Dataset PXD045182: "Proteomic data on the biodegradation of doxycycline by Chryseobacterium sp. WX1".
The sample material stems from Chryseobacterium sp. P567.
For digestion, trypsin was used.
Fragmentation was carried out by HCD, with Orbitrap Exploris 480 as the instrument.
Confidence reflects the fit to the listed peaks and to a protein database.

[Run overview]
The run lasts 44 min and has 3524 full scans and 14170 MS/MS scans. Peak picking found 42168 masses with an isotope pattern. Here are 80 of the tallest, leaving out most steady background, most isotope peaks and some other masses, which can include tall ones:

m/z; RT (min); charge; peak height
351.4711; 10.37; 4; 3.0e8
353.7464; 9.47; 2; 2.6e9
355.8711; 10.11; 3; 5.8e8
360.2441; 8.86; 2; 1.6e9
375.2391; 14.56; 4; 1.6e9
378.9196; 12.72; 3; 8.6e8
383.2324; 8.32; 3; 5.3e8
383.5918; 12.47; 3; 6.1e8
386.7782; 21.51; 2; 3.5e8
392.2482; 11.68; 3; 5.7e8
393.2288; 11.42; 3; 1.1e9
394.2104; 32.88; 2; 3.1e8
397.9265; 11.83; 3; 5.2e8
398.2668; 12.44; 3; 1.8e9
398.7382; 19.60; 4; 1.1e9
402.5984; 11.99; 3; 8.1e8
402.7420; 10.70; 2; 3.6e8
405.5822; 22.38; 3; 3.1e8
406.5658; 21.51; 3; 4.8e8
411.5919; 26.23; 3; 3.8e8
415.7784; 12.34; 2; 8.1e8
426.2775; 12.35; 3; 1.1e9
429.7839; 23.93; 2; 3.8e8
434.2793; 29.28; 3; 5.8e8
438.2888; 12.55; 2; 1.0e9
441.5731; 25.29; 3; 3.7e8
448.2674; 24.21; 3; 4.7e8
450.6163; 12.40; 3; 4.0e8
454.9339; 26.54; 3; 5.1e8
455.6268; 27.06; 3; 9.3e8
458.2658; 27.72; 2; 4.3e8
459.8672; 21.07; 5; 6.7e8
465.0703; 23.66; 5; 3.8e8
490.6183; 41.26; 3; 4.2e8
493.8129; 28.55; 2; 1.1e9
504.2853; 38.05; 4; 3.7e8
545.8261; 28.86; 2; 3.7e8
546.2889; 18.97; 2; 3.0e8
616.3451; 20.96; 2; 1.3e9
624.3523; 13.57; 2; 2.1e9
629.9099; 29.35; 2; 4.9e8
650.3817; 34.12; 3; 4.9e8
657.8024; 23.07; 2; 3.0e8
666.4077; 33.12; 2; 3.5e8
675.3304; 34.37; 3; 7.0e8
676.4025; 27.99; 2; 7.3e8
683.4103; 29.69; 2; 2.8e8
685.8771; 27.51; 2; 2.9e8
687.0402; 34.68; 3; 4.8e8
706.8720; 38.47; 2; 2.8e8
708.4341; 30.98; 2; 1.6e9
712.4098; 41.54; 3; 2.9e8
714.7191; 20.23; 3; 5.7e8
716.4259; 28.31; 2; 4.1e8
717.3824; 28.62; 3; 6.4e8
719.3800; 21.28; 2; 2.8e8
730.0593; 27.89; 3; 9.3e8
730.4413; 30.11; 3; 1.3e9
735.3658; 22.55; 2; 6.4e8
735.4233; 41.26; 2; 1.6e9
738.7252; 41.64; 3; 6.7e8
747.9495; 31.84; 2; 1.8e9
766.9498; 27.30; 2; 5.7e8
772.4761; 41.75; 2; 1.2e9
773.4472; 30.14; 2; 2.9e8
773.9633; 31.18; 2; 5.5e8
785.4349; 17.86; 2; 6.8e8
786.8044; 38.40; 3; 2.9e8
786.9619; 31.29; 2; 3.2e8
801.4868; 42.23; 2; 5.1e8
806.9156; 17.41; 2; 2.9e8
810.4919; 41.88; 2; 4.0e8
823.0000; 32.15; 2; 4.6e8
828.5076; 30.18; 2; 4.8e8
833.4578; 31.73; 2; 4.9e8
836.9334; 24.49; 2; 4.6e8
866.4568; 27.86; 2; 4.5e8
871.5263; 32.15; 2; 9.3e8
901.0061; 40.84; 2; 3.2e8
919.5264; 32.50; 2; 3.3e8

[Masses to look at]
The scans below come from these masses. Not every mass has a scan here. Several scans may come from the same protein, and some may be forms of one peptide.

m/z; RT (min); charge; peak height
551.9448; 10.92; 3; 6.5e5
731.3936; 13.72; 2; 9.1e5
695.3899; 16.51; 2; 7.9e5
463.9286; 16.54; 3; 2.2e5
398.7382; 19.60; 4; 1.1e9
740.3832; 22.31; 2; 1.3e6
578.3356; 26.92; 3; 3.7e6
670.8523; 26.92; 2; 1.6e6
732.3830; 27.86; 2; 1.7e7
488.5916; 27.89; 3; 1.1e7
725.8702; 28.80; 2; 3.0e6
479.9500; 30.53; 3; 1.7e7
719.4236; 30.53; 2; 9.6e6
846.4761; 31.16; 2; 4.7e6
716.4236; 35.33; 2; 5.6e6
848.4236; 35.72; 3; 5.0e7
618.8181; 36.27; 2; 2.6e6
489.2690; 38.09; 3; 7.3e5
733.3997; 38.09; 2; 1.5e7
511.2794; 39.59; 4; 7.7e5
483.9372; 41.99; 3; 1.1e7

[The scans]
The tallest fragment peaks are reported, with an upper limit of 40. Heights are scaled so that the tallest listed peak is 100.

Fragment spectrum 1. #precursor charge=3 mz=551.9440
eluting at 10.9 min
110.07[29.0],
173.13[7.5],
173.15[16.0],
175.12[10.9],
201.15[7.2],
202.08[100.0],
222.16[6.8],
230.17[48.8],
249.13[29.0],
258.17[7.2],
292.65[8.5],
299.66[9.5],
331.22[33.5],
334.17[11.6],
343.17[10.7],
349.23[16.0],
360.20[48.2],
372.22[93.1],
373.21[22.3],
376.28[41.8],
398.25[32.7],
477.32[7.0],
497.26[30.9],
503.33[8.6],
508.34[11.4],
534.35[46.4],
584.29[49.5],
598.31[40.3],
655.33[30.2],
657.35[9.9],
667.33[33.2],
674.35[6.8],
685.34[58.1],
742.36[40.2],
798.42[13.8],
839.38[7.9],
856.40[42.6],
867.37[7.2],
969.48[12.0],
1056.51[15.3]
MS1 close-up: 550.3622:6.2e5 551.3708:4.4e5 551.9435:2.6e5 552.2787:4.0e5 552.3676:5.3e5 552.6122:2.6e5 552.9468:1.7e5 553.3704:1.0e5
Fragment assignments: y1 +R 175.12 | y4 +GAG 360.20 | y5 +H 497.26 | y5^2+ 249.13 | y6 +S 584.29 | y6^2+ 292.65 | y7 +A 655.33 | y8 +S 742.36 | y9 +N 856.40 | y10 +L 969.48 | b5 685.34 | b6 +L 798.42 | y4-17 343.17 | y9-17 839.38 | b5-18 667.33 | imm H 110.07 | tag ion 230.17
Rank 1: (+229.16)-GN(+0.98)PDALNSASHGAGR (90%)

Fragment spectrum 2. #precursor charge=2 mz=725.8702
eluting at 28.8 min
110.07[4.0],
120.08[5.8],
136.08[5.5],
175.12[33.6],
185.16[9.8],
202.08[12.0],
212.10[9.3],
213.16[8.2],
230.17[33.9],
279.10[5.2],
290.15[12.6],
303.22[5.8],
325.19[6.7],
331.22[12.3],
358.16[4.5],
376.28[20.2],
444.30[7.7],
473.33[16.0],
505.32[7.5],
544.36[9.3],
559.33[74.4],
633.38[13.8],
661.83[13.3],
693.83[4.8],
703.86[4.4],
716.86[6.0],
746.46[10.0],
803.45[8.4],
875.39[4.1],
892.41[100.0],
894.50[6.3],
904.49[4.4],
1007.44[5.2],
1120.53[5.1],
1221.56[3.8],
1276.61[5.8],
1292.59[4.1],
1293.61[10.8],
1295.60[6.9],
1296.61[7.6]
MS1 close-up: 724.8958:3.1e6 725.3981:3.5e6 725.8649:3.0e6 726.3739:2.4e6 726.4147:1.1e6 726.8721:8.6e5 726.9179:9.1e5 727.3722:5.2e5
Fragment assignments: y1 +R 175.12 | y2 +D 290.15 | y7 892.41 | y8 +D 1007.44 | y9 +I 1120.53 | b1 +(+229.16)-T 331.22 | b2 +I 444.30 | b3 +D 559.33 | b5 +PF 803.45 | b6 +T 904.49 | b9 +QED 1276.61 | y7-17 875.39 | a1 303.22 | prec-18^2+ 716.86 | imm F 120.08 | tag ion 230.17
Rank 1: (+229.16)-TIDPFTQEDR (99%)

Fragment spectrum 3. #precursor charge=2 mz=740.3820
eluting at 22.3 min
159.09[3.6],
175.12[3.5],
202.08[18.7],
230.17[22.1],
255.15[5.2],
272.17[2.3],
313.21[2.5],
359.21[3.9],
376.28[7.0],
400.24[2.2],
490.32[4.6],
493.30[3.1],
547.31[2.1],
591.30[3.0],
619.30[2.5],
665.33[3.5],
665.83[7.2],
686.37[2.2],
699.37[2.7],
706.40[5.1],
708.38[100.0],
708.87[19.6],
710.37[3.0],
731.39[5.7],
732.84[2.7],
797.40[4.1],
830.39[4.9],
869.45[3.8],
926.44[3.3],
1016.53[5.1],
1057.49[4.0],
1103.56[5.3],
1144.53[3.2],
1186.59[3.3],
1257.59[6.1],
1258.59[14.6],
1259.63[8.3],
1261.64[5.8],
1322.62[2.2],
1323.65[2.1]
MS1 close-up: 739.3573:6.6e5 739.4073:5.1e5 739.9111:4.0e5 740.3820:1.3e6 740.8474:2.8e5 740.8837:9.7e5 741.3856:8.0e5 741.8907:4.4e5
Fragment assignments: y1 +K(+229.16) 376.28 | y2 +N 490.32 | y4 +SE 706.40 | y5 +Y 869.45 | y6 +F 1016.53 | y7 +S 1103.56 | b2-64 400.24 | b3-64 547.31 | b4-64 710.37 | b5-64 797.40 | b6-64 926.44 | prec-64^2+ 708.38 | tag ion 230.17
Rank 1: (+229.16)-M(+15.99)SFYSENK(+229.16) (90%)

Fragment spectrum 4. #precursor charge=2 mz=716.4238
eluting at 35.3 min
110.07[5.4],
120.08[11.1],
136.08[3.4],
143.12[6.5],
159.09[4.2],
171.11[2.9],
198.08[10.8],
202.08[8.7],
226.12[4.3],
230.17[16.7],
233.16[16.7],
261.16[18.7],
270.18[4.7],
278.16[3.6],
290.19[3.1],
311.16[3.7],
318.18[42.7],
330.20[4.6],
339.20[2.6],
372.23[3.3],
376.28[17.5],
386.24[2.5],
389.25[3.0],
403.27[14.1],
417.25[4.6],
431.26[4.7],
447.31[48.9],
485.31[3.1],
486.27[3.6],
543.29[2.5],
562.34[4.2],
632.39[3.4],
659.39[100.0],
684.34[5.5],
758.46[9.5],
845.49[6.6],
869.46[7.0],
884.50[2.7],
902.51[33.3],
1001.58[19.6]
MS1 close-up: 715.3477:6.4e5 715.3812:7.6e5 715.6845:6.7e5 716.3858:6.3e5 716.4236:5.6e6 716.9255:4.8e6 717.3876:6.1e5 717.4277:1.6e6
Fragment assignments: y1 +K(+229.16) 376.28 | y2 +A 447.31 | y3 +D 562.34 | y4 +P 659.39 | y5 +V 758.46 | y6 +S 845.49 | y7 +G 902.51 | y8 +V 1001.58 | b2 +LF 261.16 | b3 +G 318.18 | b4 +I 431.26 | y7-18 884.50 | a2 233.16 | a3 290.19 | a4 403.27 | int(GI-28) 143.12 | int(GI) 171.11 | int(GIV) 270.18 | int(FGIV) 417.25 | imm F 120.08 | tag ion 230.17
Rank 1: LFGIVGSVPDAK(+229.16) (99%)

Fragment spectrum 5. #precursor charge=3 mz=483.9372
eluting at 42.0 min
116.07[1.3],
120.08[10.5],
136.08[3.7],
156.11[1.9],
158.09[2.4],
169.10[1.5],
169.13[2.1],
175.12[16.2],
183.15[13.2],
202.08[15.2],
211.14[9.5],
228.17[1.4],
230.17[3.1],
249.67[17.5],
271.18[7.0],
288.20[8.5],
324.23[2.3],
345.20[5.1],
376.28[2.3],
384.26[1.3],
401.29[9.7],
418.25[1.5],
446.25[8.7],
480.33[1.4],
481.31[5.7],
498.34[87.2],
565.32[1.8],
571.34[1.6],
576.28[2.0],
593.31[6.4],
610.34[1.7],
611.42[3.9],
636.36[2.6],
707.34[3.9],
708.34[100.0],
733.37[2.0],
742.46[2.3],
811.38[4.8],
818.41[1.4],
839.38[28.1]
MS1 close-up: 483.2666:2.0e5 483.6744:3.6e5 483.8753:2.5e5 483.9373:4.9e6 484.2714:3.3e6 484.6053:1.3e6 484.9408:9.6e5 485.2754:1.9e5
Fragment assignments: y1 +R 175.12 | y2 +L 288.20 | y3 +I 401.29 | y4 +P 498.34 | y4^2+ 249.67 | y5 +I 611.42 | y6 +M 742.46 | b1 +(+229.16)-D 345.20 | b2 +T 446.25 | b3 +F 593.31 | b4 +D 708.34 | b5 +M 839.38 | y1-17 158.09 | y2-17 271.18 | y3-17 384.26 | y4-18 480.33 | y4-17 481.31 | a2 418.25 | a3 565.32 | a5 811.38 | int(IP-28) 183.15 | int(IP) 211.14 | int(IPI) 324.23 | imm F 120.08 | tag ion 230.17
Rank 1: (+229.16)-DTFDMIPILR (99%)

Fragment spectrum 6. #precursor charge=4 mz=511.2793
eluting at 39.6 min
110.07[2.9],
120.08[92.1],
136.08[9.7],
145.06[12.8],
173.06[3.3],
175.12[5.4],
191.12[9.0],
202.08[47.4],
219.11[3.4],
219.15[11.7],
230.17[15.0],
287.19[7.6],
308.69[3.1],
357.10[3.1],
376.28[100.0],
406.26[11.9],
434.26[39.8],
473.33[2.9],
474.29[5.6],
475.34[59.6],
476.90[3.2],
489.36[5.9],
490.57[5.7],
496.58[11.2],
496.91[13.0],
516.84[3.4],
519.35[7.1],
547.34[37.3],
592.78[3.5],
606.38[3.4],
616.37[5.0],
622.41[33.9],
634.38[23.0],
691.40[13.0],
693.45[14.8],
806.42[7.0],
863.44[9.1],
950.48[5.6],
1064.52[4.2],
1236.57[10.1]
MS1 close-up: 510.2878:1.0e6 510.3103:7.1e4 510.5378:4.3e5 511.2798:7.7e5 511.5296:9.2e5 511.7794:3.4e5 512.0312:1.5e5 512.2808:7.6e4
Fragment assignments: y1 +K(+229.16) 376.28 | y2 +V 475.34 | y3 +F 622.41 | y4 +A 693.45 | b1 +(+229.16)-G 287.19 | b2 +F 434.26 | b3 +L 547.34 | b4 +S 634.38 | b5 +G 691.40 | b6 +N(+0.98) 806.42 | b7 +G 863.44 | b8 +S 950.48 | b9 +N 1064.52 | b11 +N(+0.98)G 1236.57 | b4-18 616.37 | a2 406.26 | a3 519.35 | a4 606.38 | int(SG) 145.06 | int(GN(+0.98)) 173.06 | int(AF-28) 191.12 | int(AF) 219.11 | imm F 120.08 | tag ion 230.17
Rank 1: (+229.16)-GFLSGN(+0.98)GSNN(+0.98)GLAFVK(+229.16) (95%)

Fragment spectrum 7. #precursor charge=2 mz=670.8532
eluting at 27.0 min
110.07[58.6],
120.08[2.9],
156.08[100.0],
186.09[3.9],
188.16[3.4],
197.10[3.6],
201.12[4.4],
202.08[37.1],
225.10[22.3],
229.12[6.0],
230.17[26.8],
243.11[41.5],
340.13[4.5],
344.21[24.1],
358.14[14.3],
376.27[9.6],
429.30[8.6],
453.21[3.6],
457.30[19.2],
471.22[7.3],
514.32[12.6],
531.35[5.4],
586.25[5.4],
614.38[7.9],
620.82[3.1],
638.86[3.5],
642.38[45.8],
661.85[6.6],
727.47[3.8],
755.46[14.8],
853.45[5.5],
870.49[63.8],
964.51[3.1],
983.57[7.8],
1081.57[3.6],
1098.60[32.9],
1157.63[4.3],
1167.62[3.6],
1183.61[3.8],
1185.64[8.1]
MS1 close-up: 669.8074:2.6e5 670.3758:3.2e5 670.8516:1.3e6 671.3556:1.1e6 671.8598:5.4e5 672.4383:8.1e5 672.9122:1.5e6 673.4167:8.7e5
Fragment assignments: y1 +H 156.08 | y2 +S 243.11 | y3 +D 358.14 | y4 +I 471.22 | y5 +D 586.25 | b1 +(+229.16)-N 344.21 | b2 +I 457.30 | b3 +G 514.32 | b4 +Q 642.38 | b5 +I 755.46 | b6 +D 870.49 | b7 +I 983.57 | b8 +D 1098.60 | b9 +S 1185.64 | y2-18 225.10 | y3-18 340.13 | y4-18 453.21 | b6-17 853.45 | b8-17 1081.57 | b9-18 1167.62 | a2 429.30 | a4 614.38 | a5 727.47 | a9 1157.63 | prec-18^2+ 661.85 | int(GQ) 186.09 | int(ID-28) 201.12 | int(ID) 229.12 | imm H 110.07 | tag ion 230.17
Rank 1: (+229.16)-NIGQIDIDSH (99%)

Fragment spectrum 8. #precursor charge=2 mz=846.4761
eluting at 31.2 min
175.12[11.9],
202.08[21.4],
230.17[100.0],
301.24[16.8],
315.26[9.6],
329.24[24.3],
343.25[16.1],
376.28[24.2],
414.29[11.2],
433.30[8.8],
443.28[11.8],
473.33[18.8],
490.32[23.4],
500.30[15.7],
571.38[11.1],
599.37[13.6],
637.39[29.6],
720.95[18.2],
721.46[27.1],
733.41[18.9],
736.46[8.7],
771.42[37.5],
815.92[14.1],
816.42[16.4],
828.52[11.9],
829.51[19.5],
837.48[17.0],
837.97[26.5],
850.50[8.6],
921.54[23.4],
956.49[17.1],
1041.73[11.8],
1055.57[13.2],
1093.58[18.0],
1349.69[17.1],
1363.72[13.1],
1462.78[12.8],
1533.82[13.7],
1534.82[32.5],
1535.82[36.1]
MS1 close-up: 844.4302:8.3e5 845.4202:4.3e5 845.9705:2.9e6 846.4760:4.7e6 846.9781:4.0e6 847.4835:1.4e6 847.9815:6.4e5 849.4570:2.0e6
Fragment assignments: y1 +K(+229.16) 376.28 | y2 +G 433.30 | y3 +G 490.32 | y4 +F 637.39 | y5 +V 736.46 | y6 +N 850.50 | y7 +A 921.54 | y9 +GD 1093.58 | y12 +NGV 1363.72 | b1 +(+229.16)-V 329.24 | b2 +N 443.28 | b3 +G 500.30 | b4 +V 599.37 | b6 +GD 771.42 | b8 +AN 956.49 | b9 +V 1055.57 | a1 301.24 | a4 571.38 | prec-18^2+ 837.48 | prec-17^2+ 837.97 | tag ion 230.17
Rank 1: (+229.16)-VNGVGDANVFGGK(+229.16) (99%)

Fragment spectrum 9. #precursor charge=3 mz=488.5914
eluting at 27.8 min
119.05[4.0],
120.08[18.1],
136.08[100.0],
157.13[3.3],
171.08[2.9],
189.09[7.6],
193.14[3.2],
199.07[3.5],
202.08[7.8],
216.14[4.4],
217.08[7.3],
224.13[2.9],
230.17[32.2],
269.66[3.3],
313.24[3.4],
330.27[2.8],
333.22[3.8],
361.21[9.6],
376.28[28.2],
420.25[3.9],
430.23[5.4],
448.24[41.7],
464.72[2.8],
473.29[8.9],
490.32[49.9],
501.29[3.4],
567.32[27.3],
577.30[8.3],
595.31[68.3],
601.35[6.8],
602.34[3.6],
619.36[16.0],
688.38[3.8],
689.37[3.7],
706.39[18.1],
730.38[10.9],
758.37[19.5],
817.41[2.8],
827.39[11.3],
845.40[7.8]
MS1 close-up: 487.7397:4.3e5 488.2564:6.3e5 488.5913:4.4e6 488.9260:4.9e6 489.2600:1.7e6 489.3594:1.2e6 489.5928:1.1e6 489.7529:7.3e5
Relative to scan 3, this peptide measures about 16.00 Da lighter. The peaks in common include scan 3's y1, y2 and y4.
Fragment assignments: y1 +K(+229.16) 376.28 | y2 +N 490.32 | y3 +E 619.36 | y4 +S 706.39 | b1 +(+229.16)-M 361.21 | b2 +S 448.24 | b3 +F 595.31 | b4 +Y 758.37 | b5 +S 845.40 | y2-17 473.29 | y3-18 601.35 | y3-17 602.34 | y4-18 688.38 | y4-17 689.37 | b2-18 430.23 | b3-18 577.30 | b5-18 827.39 | a1 333.22 | a2 420.25 | a3 567.32 | a4 730.38 | a5 817.41 | int(SE-28) 189.09 | int(SE-18) 199.07 | int(SE) 217.08 | imm F 120.08 | imm Y 136.08 | tag ion 230.17
Rank 1: (+229.16)-MSFYSENK(+229.16) (99%)

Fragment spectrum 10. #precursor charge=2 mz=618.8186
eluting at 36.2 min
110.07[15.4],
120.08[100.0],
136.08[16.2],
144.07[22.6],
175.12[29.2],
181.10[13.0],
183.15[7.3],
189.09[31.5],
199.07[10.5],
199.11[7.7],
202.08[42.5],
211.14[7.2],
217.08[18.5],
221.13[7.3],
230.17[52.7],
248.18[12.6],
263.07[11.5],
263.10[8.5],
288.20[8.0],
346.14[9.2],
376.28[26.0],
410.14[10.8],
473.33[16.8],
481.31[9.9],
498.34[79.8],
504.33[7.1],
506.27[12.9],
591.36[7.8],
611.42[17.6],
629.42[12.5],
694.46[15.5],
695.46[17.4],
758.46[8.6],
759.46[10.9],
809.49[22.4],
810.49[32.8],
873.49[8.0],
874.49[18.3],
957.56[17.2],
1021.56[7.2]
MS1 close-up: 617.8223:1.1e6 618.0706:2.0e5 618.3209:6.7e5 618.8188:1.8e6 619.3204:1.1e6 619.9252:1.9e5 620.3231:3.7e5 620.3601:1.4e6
Against scan 5, this peptide measures about 213.17 Da lighter. The peaks in common include that scan's y1, y2, y4 and y5.
Fragment assignments: y1 +R 175.12 | y2 +L 288.20 | y4 +PI 498.34 | y5 +I 611.42 | y6 +M(+15.99) 758.46 | y7 +D 873.49 | b2 +DT 217.08 | y4-17 481.31 | y6-64 694.46 | y7-64 809.49 | b2-18 199.07 | b3-18 346.14 | a2 189.09 | int(IP-28) 183.15 | int(IP) 211.14 | int(DM(+15.99)) 263.07 | int(FD) 263.10 | int(FDM(+15.99)) 410.14 | imm F 120.08
Rank 1: DTFDM(+15.99)IPILR (99%)

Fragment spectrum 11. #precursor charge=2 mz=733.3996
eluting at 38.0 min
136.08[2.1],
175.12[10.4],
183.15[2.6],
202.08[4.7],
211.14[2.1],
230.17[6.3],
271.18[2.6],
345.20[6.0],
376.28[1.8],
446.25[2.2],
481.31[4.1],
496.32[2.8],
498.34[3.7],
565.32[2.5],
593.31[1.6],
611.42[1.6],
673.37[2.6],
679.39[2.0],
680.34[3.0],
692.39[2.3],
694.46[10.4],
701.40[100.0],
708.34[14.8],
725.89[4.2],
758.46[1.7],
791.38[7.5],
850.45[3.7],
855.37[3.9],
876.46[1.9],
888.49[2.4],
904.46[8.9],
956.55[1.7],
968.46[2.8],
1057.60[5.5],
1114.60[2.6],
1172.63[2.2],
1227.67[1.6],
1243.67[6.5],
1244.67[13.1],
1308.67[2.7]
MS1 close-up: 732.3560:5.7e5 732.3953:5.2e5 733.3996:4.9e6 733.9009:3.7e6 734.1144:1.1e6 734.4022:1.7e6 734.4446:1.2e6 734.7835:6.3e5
Against scan 10, this peptide measures about 229.16 Da heavier. Recurring here: scan 10's y1, y4, y5 and y6. Moved by the same mass: scan 10's b2 to 446.25.
Fragment assignments: y1 +R 175.12 | y4 +PIL 498.34 | y5 +I 611.42 | y6 +M(+15.99) 758.46 | b1 +(+229.16)-D 345.20 | b2 +T 446.25 | b3 +F 593.31 | b4 +D 708.34 | b5 +M(+15.99) 855.37 | b6 +I 968.46 | y2-17 271.18 | y4-17 481.31 | y6-64 694.46 | y8-64 956.55 | y9-64 1057.60 | b5-64 791.38 | b6-64 904.46 | b8-64 1114.60 | a3 565.32 | prec-64^2+ 701.40 | tag ion 230.17
Rank 1: (+229.16)-DTFDM(+15.99)IPILR (99%)

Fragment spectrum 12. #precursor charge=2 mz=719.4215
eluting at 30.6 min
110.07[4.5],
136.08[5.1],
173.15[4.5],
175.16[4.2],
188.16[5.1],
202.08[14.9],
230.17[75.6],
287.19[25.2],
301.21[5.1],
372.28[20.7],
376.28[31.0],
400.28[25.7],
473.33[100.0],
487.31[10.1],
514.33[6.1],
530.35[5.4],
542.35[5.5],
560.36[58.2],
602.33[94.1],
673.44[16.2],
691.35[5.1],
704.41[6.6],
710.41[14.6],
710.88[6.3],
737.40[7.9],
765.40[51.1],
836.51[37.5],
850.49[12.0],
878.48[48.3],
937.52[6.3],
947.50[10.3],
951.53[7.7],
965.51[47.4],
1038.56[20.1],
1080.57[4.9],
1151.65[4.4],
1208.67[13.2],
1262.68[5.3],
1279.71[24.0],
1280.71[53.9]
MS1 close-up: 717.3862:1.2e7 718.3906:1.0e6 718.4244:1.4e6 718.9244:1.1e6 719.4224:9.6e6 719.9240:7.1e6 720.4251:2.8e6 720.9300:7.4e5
Fragment assignments: y1 +K(+229.16) 376.28 | y2 +P 473.33 | y3 +S 560.36 | y4 +I 673.44 | y5 +Y 836.51 | y6 +D 951.53 | y7 +S 1038.56 | y8 +I 1151.65 | b1 +(+229.16)-G 287.19 | b2 +I 400.28 | b3 +S 487.31 | b4 +D 602.33 | b5 +Y 765.40 | b6 +I 878.48 | b7 +S 965.51 | y3-18 542.35 | b7-18 947.50 | a2 372.28 | a5 737.40 | a6 850.49 | a7 937.52 | prec-18^2+ 710.41 | imm Y 136.08 | tag ion 230.17
Rank 1: (+229.16)-GISDYISPK(+229.16) (99%)

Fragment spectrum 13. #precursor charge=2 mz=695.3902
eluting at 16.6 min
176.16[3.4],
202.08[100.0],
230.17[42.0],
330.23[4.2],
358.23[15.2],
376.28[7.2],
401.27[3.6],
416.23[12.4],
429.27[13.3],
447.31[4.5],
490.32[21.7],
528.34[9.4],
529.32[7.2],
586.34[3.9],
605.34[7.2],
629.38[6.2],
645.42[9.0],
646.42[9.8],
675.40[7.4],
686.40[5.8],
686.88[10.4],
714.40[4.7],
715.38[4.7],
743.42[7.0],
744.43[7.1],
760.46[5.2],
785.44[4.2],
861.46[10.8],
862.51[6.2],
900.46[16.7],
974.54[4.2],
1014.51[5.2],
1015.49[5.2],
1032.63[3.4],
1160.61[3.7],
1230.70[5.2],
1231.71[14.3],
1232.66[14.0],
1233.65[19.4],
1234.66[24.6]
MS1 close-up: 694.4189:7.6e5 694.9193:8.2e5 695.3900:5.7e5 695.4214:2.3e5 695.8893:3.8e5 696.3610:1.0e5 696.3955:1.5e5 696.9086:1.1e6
Fragment assignments: y1 +K(+229.16) 376.28 | y2 +N 490.32 | y3 +N(+0.98) 605.34 | y6 +GQA 861.46 | y7 +I 974.54 | b2 +(+229.16)-GE 416.23 | b3 +I 529.32 | b4 +G 586.34 | b5 +Q 714.40 | b6 +A 785.44 | b7 +N(+0.98) 900.46 | b8 +N 1014.51 | prec-17^2+ 686.88 | tag ion 230.17
Rank 1: (+229.16)-GEIGQAN(+0.98)NK(+229.16) (99%)

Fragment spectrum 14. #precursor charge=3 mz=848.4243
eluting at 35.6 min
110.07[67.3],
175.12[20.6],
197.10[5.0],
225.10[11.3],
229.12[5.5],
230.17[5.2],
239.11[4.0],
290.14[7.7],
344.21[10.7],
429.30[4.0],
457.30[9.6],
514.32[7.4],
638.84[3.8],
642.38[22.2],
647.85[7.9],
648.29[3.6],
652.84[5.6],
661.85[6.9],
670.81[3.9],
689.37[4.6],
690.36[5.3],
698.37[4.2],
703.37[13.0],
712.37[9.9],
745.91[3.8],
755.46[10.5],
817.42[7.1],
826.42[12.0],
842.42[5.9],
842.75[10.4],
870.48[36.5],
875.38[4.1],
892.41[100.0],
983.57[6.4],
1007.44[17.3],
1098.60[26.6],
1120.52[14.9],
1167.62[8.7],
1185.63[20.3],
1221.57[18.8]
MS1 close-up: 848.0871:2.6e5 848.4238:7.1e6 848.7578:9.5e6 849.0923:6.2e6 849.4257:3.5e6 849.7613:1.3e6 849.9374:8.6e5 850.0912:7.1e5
Against scan 2, the neutral mass is about 1092.53 Da heavier. Recurring here: scan 2's y1, y2, y7, y8 and y9.
Fragment assignments: y1 +R 175.12 | y2 +D 290.14 | y5 +TQE 648.29 | y7 +PF 892.41 | y8 +D 1007.44 | y9 +I 1120.52 | y10 +T 1221.57 | b1 +(+229.16)-N 344.21 | b2 +I 457.30 | b3 +G 514.32 | b4 +Q 642.38 | b5 +I 755.46 | b6 +D 870.48 | b7 +I 983.57 | b8 +D 1098.60 | b9 +S 1185.63 | b10^2+ +H 661.85 | b11^2+ +T 712.37 | b13^2+ +ID 826.42 | y7-17 875.38 | y11-18^2+ 670.81 | b9-18 1167.62 | b10-18^2+ 652.84 | b11-18^2+ 703.37 | b13-18^2+ 817.42 | a2 429.30 | prec-18^3+ 842.42 | prec-17^3+ 842.75 | int(SH-28) 197.10 | int(SH) 225.10 | int(ID) 229.12 | int(HT) 239.11 | imm H 110.07 | tag ion 230.17
Rank 1: (+229.16)-NIGQIDIDSHTIDPFTQEDR (99%)

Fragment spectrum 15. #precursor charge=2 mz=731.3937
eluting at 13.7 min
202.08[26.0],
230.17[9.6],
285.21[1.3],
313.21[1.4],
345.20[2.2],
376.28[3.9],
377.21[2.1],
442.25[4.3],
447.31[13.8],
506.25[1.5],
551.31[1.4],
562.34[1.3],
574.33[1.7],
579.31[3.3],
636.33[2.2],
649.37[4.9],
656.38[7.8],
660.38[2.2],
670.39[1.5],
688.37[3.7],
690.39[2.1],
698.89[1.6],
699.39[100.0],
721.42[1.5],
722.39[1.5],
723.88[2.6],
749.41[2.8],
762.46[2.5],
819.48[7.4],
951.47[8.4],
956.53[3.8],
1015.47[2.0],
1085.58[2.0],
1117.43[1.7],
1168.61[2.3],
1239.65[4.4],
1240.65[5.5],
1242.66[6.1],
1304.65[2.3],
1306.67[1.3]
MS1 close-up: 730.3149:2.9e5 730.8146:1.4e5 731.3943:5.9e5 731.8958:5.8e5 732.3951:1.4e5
Fragment assignments: y1 +K(+229.16) 376.28 | y2 +A 447.31 | y3 +D 562.34 | y4 +S 649.37 | y5 +I 762.46 | y6 +G 819.48 | y7 +H 956.53 | y8 +E 1085.58 | b1 +(+229.16)-M(+15.99) 377.21 | b2 +E 506.25 | b7 1015.47 | b2-64 442.25 | b3-64 579.31 | b4-64 636.33 | b5-64 749.41 | b7-64 951.47 | prec-64^2+ 699.39 | prec-18^2+ 722.39 | tag ion 230.17
Rank 1: (+229.16)-M(+15.99)EHGISDAK(+229.16) (99%)

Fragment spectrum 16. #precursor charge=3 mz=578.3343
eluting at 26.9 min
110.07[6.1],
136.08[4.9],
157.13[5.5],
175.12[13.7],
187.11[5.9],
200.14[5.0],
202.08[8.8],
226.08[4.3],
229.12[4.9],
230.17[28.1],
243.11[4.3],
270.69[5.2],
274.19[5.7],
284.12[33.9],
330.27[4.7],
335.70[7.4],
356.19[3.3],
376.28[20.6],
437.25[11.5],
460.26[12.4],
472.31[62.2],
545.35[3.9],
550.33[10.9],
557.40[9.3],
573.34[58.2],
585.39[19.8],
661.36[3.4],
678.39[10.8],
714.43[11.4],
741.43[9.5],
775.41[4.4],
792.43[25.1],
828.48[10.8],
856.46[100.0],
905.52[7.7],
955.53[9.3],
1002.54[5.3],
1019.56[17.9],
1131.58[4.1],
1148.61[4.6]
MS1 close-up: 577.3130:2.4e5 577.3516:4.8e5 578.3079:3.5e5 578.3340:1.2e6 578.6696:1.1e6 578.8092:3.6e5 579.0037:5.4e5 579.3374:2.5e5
Fragment assignments: y1 +R 175.12 | y2 +V 274.19 | y3 +Y 437.25 | y4 +L 550.33 | y5 +Q 678.39 | y6 +N 792.43 | y7 +L 905.52 | y8 +N 1019.56 | y9 +E 1148.61 | b2 +K(+229.16)N 472.31 | b3 +I 585.39 | b4 +E 714.43 | b5 +N 828.48 | y5-17 661.36 | y6-17 775.41 | y8-17 1002.54 | y9-17 1131.58 | a1 330.27 | a3 557.40 | int(NQ) 243.11 | int(LNQ) 356.19 | imm Y 136.08 | tag ion 230.17
Rank 1: K(+229.16)NIENLNQLYVR (95%)

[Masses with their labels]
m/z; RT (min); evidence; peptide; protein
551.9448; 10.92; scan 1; (+229.16)-GN(+0.98)PDALNSASHGAGR; a variant or close relative of 3'-phosphate/5'-hydroxy nucleic acid ligase (A0A411DPA7)
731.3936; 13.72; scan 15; (+229.16)-M(+15.99)EHGISDAK(+229.16); Efflux RND transporter permease subunit (A0A411DTR5)
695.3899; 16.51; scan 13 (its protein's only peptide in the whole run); (+229.16)-GEIGQAN(+0.98)NK(+229.16); Wzz/FepE/Etk N-terminal domain-containing protein (A0AAJ1VIC0) (rests on one peptide)
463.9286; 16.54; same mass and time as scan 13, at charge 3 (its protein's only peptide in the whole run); (+229.16)-GEIGQAN(+0.98)NK(+229.16); Wzz/FepE/Etk N-terminal domain-containing protein (A0AAJ1VIC0) (rests on one peptide)
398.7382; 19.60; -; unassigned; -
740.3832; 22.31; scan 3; (+229.16)-M(+15.99)SFYSENK(+229.16); Efflux RND transporter permease subunit (A0A411DTR5)
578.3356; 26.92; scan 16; K(+229.16)NIENLNQLYVR; Efflux RND transporter permease subunit (A0A411DTR5)
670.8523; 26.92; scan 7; (+229.16)-NIGQIDIDSH; GAF domain-containing protein (A0A411DQM6)
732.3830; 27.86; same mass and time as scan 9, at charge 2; (+229.16)-MSFYSENK(+229.16); Efflux RND transporter permease subunit (A0A411DTR5)
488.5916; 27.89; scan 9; (+229.16)-MSFYSENK(+229.16); Efflux RND transporter permease subunit (A0A411DTR5)
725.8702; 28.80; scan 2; (+229.16)-TIDPFTQEDR; GAF domain-containing protein (A0A411DQM6)
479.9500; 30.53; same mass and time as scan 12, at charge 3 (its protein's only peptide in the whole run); (+229.16)-GISDYISPK(+229.16); 3-deoxy-D-manno-octulosonate 8-phosphate phosphatase (A0A411DS42) (rests on one peptide)
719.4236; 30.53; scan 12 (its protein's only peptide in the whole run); (+229.16)-GISDYISPK(+229.16); 3-deoxy-D-manno-octulosonate 8-phosphate phosphatase (A0A411DS42) (rests on one peptide)
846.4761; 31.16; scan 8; (+229.16)-VNGVGDANVFGGK(+229.16); Efflux RND transporter permease subunit (A0A411DTR5)
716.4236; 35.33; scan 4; LFGIVGSVPDAK(+229.16); Efflux RND transporter permease subunit (A0A411DTR5)
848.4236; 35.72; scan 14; (+229.16)-NIGQIDIDSHTIDPFTQEDR; GAF domain-containing protein (A0A411DQM6)
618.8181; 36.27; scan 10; DTFDM(+15.99)IPILR; 3'-phosphate/5'-hydroxy nucleic acid ligase (A0A411DPA7)
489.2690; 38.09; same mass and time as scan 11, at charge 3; (+229.16)-DTFDM(+15.99)IPILR; 3'-phosphate/5'-hydroxy nucleic acid ligase (A0A411DPA7)
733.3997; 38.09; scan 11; (+229.16)-DTFDM(+15.99)IPILR; 3'-phosphate/5'-hydroxy nucleic acid ligase (A0A411DPA7)
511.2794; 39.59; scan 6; (+229.16)-GFLSGN(+0.98)GSNN(+0.98)GLAFVK(+229.16); Efflux RND transporter permease subunit (A0A411DTR5)
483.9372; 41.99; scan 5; (+229.16)-DTFDMIPILR; 3'-phosphate/5'-hydroxy nucleic acid ligase (A0A411DPA7)

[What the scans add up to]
- Scans 1, 5, 10 and 11: 2 peptides of 3'-phosphate/5'-hydroxy nucleic acid ligase (EU348_13455, A0A411DPA7, Chryseobacterium indologenes) or of its close relatives.
- Scans 2, 7 and 14: 3 peptides of GAF domain-containing protein (EU348_16355, A0A411DQM6, Chryseobacterium indologenes). These scans cover residues 116-135 of its 149 residues.
- Scans 3, 4, 6, 8, 9, 15 and 16: 6 peptides of Efflux RND transporter permease subunit (EU348_22145, A0A411DTR5, Chryseobacterium indologenes). These scans cover residues 140-147, 169-181, 418-426, 616-631, 652-663 and 781-792 of its 1048 residues.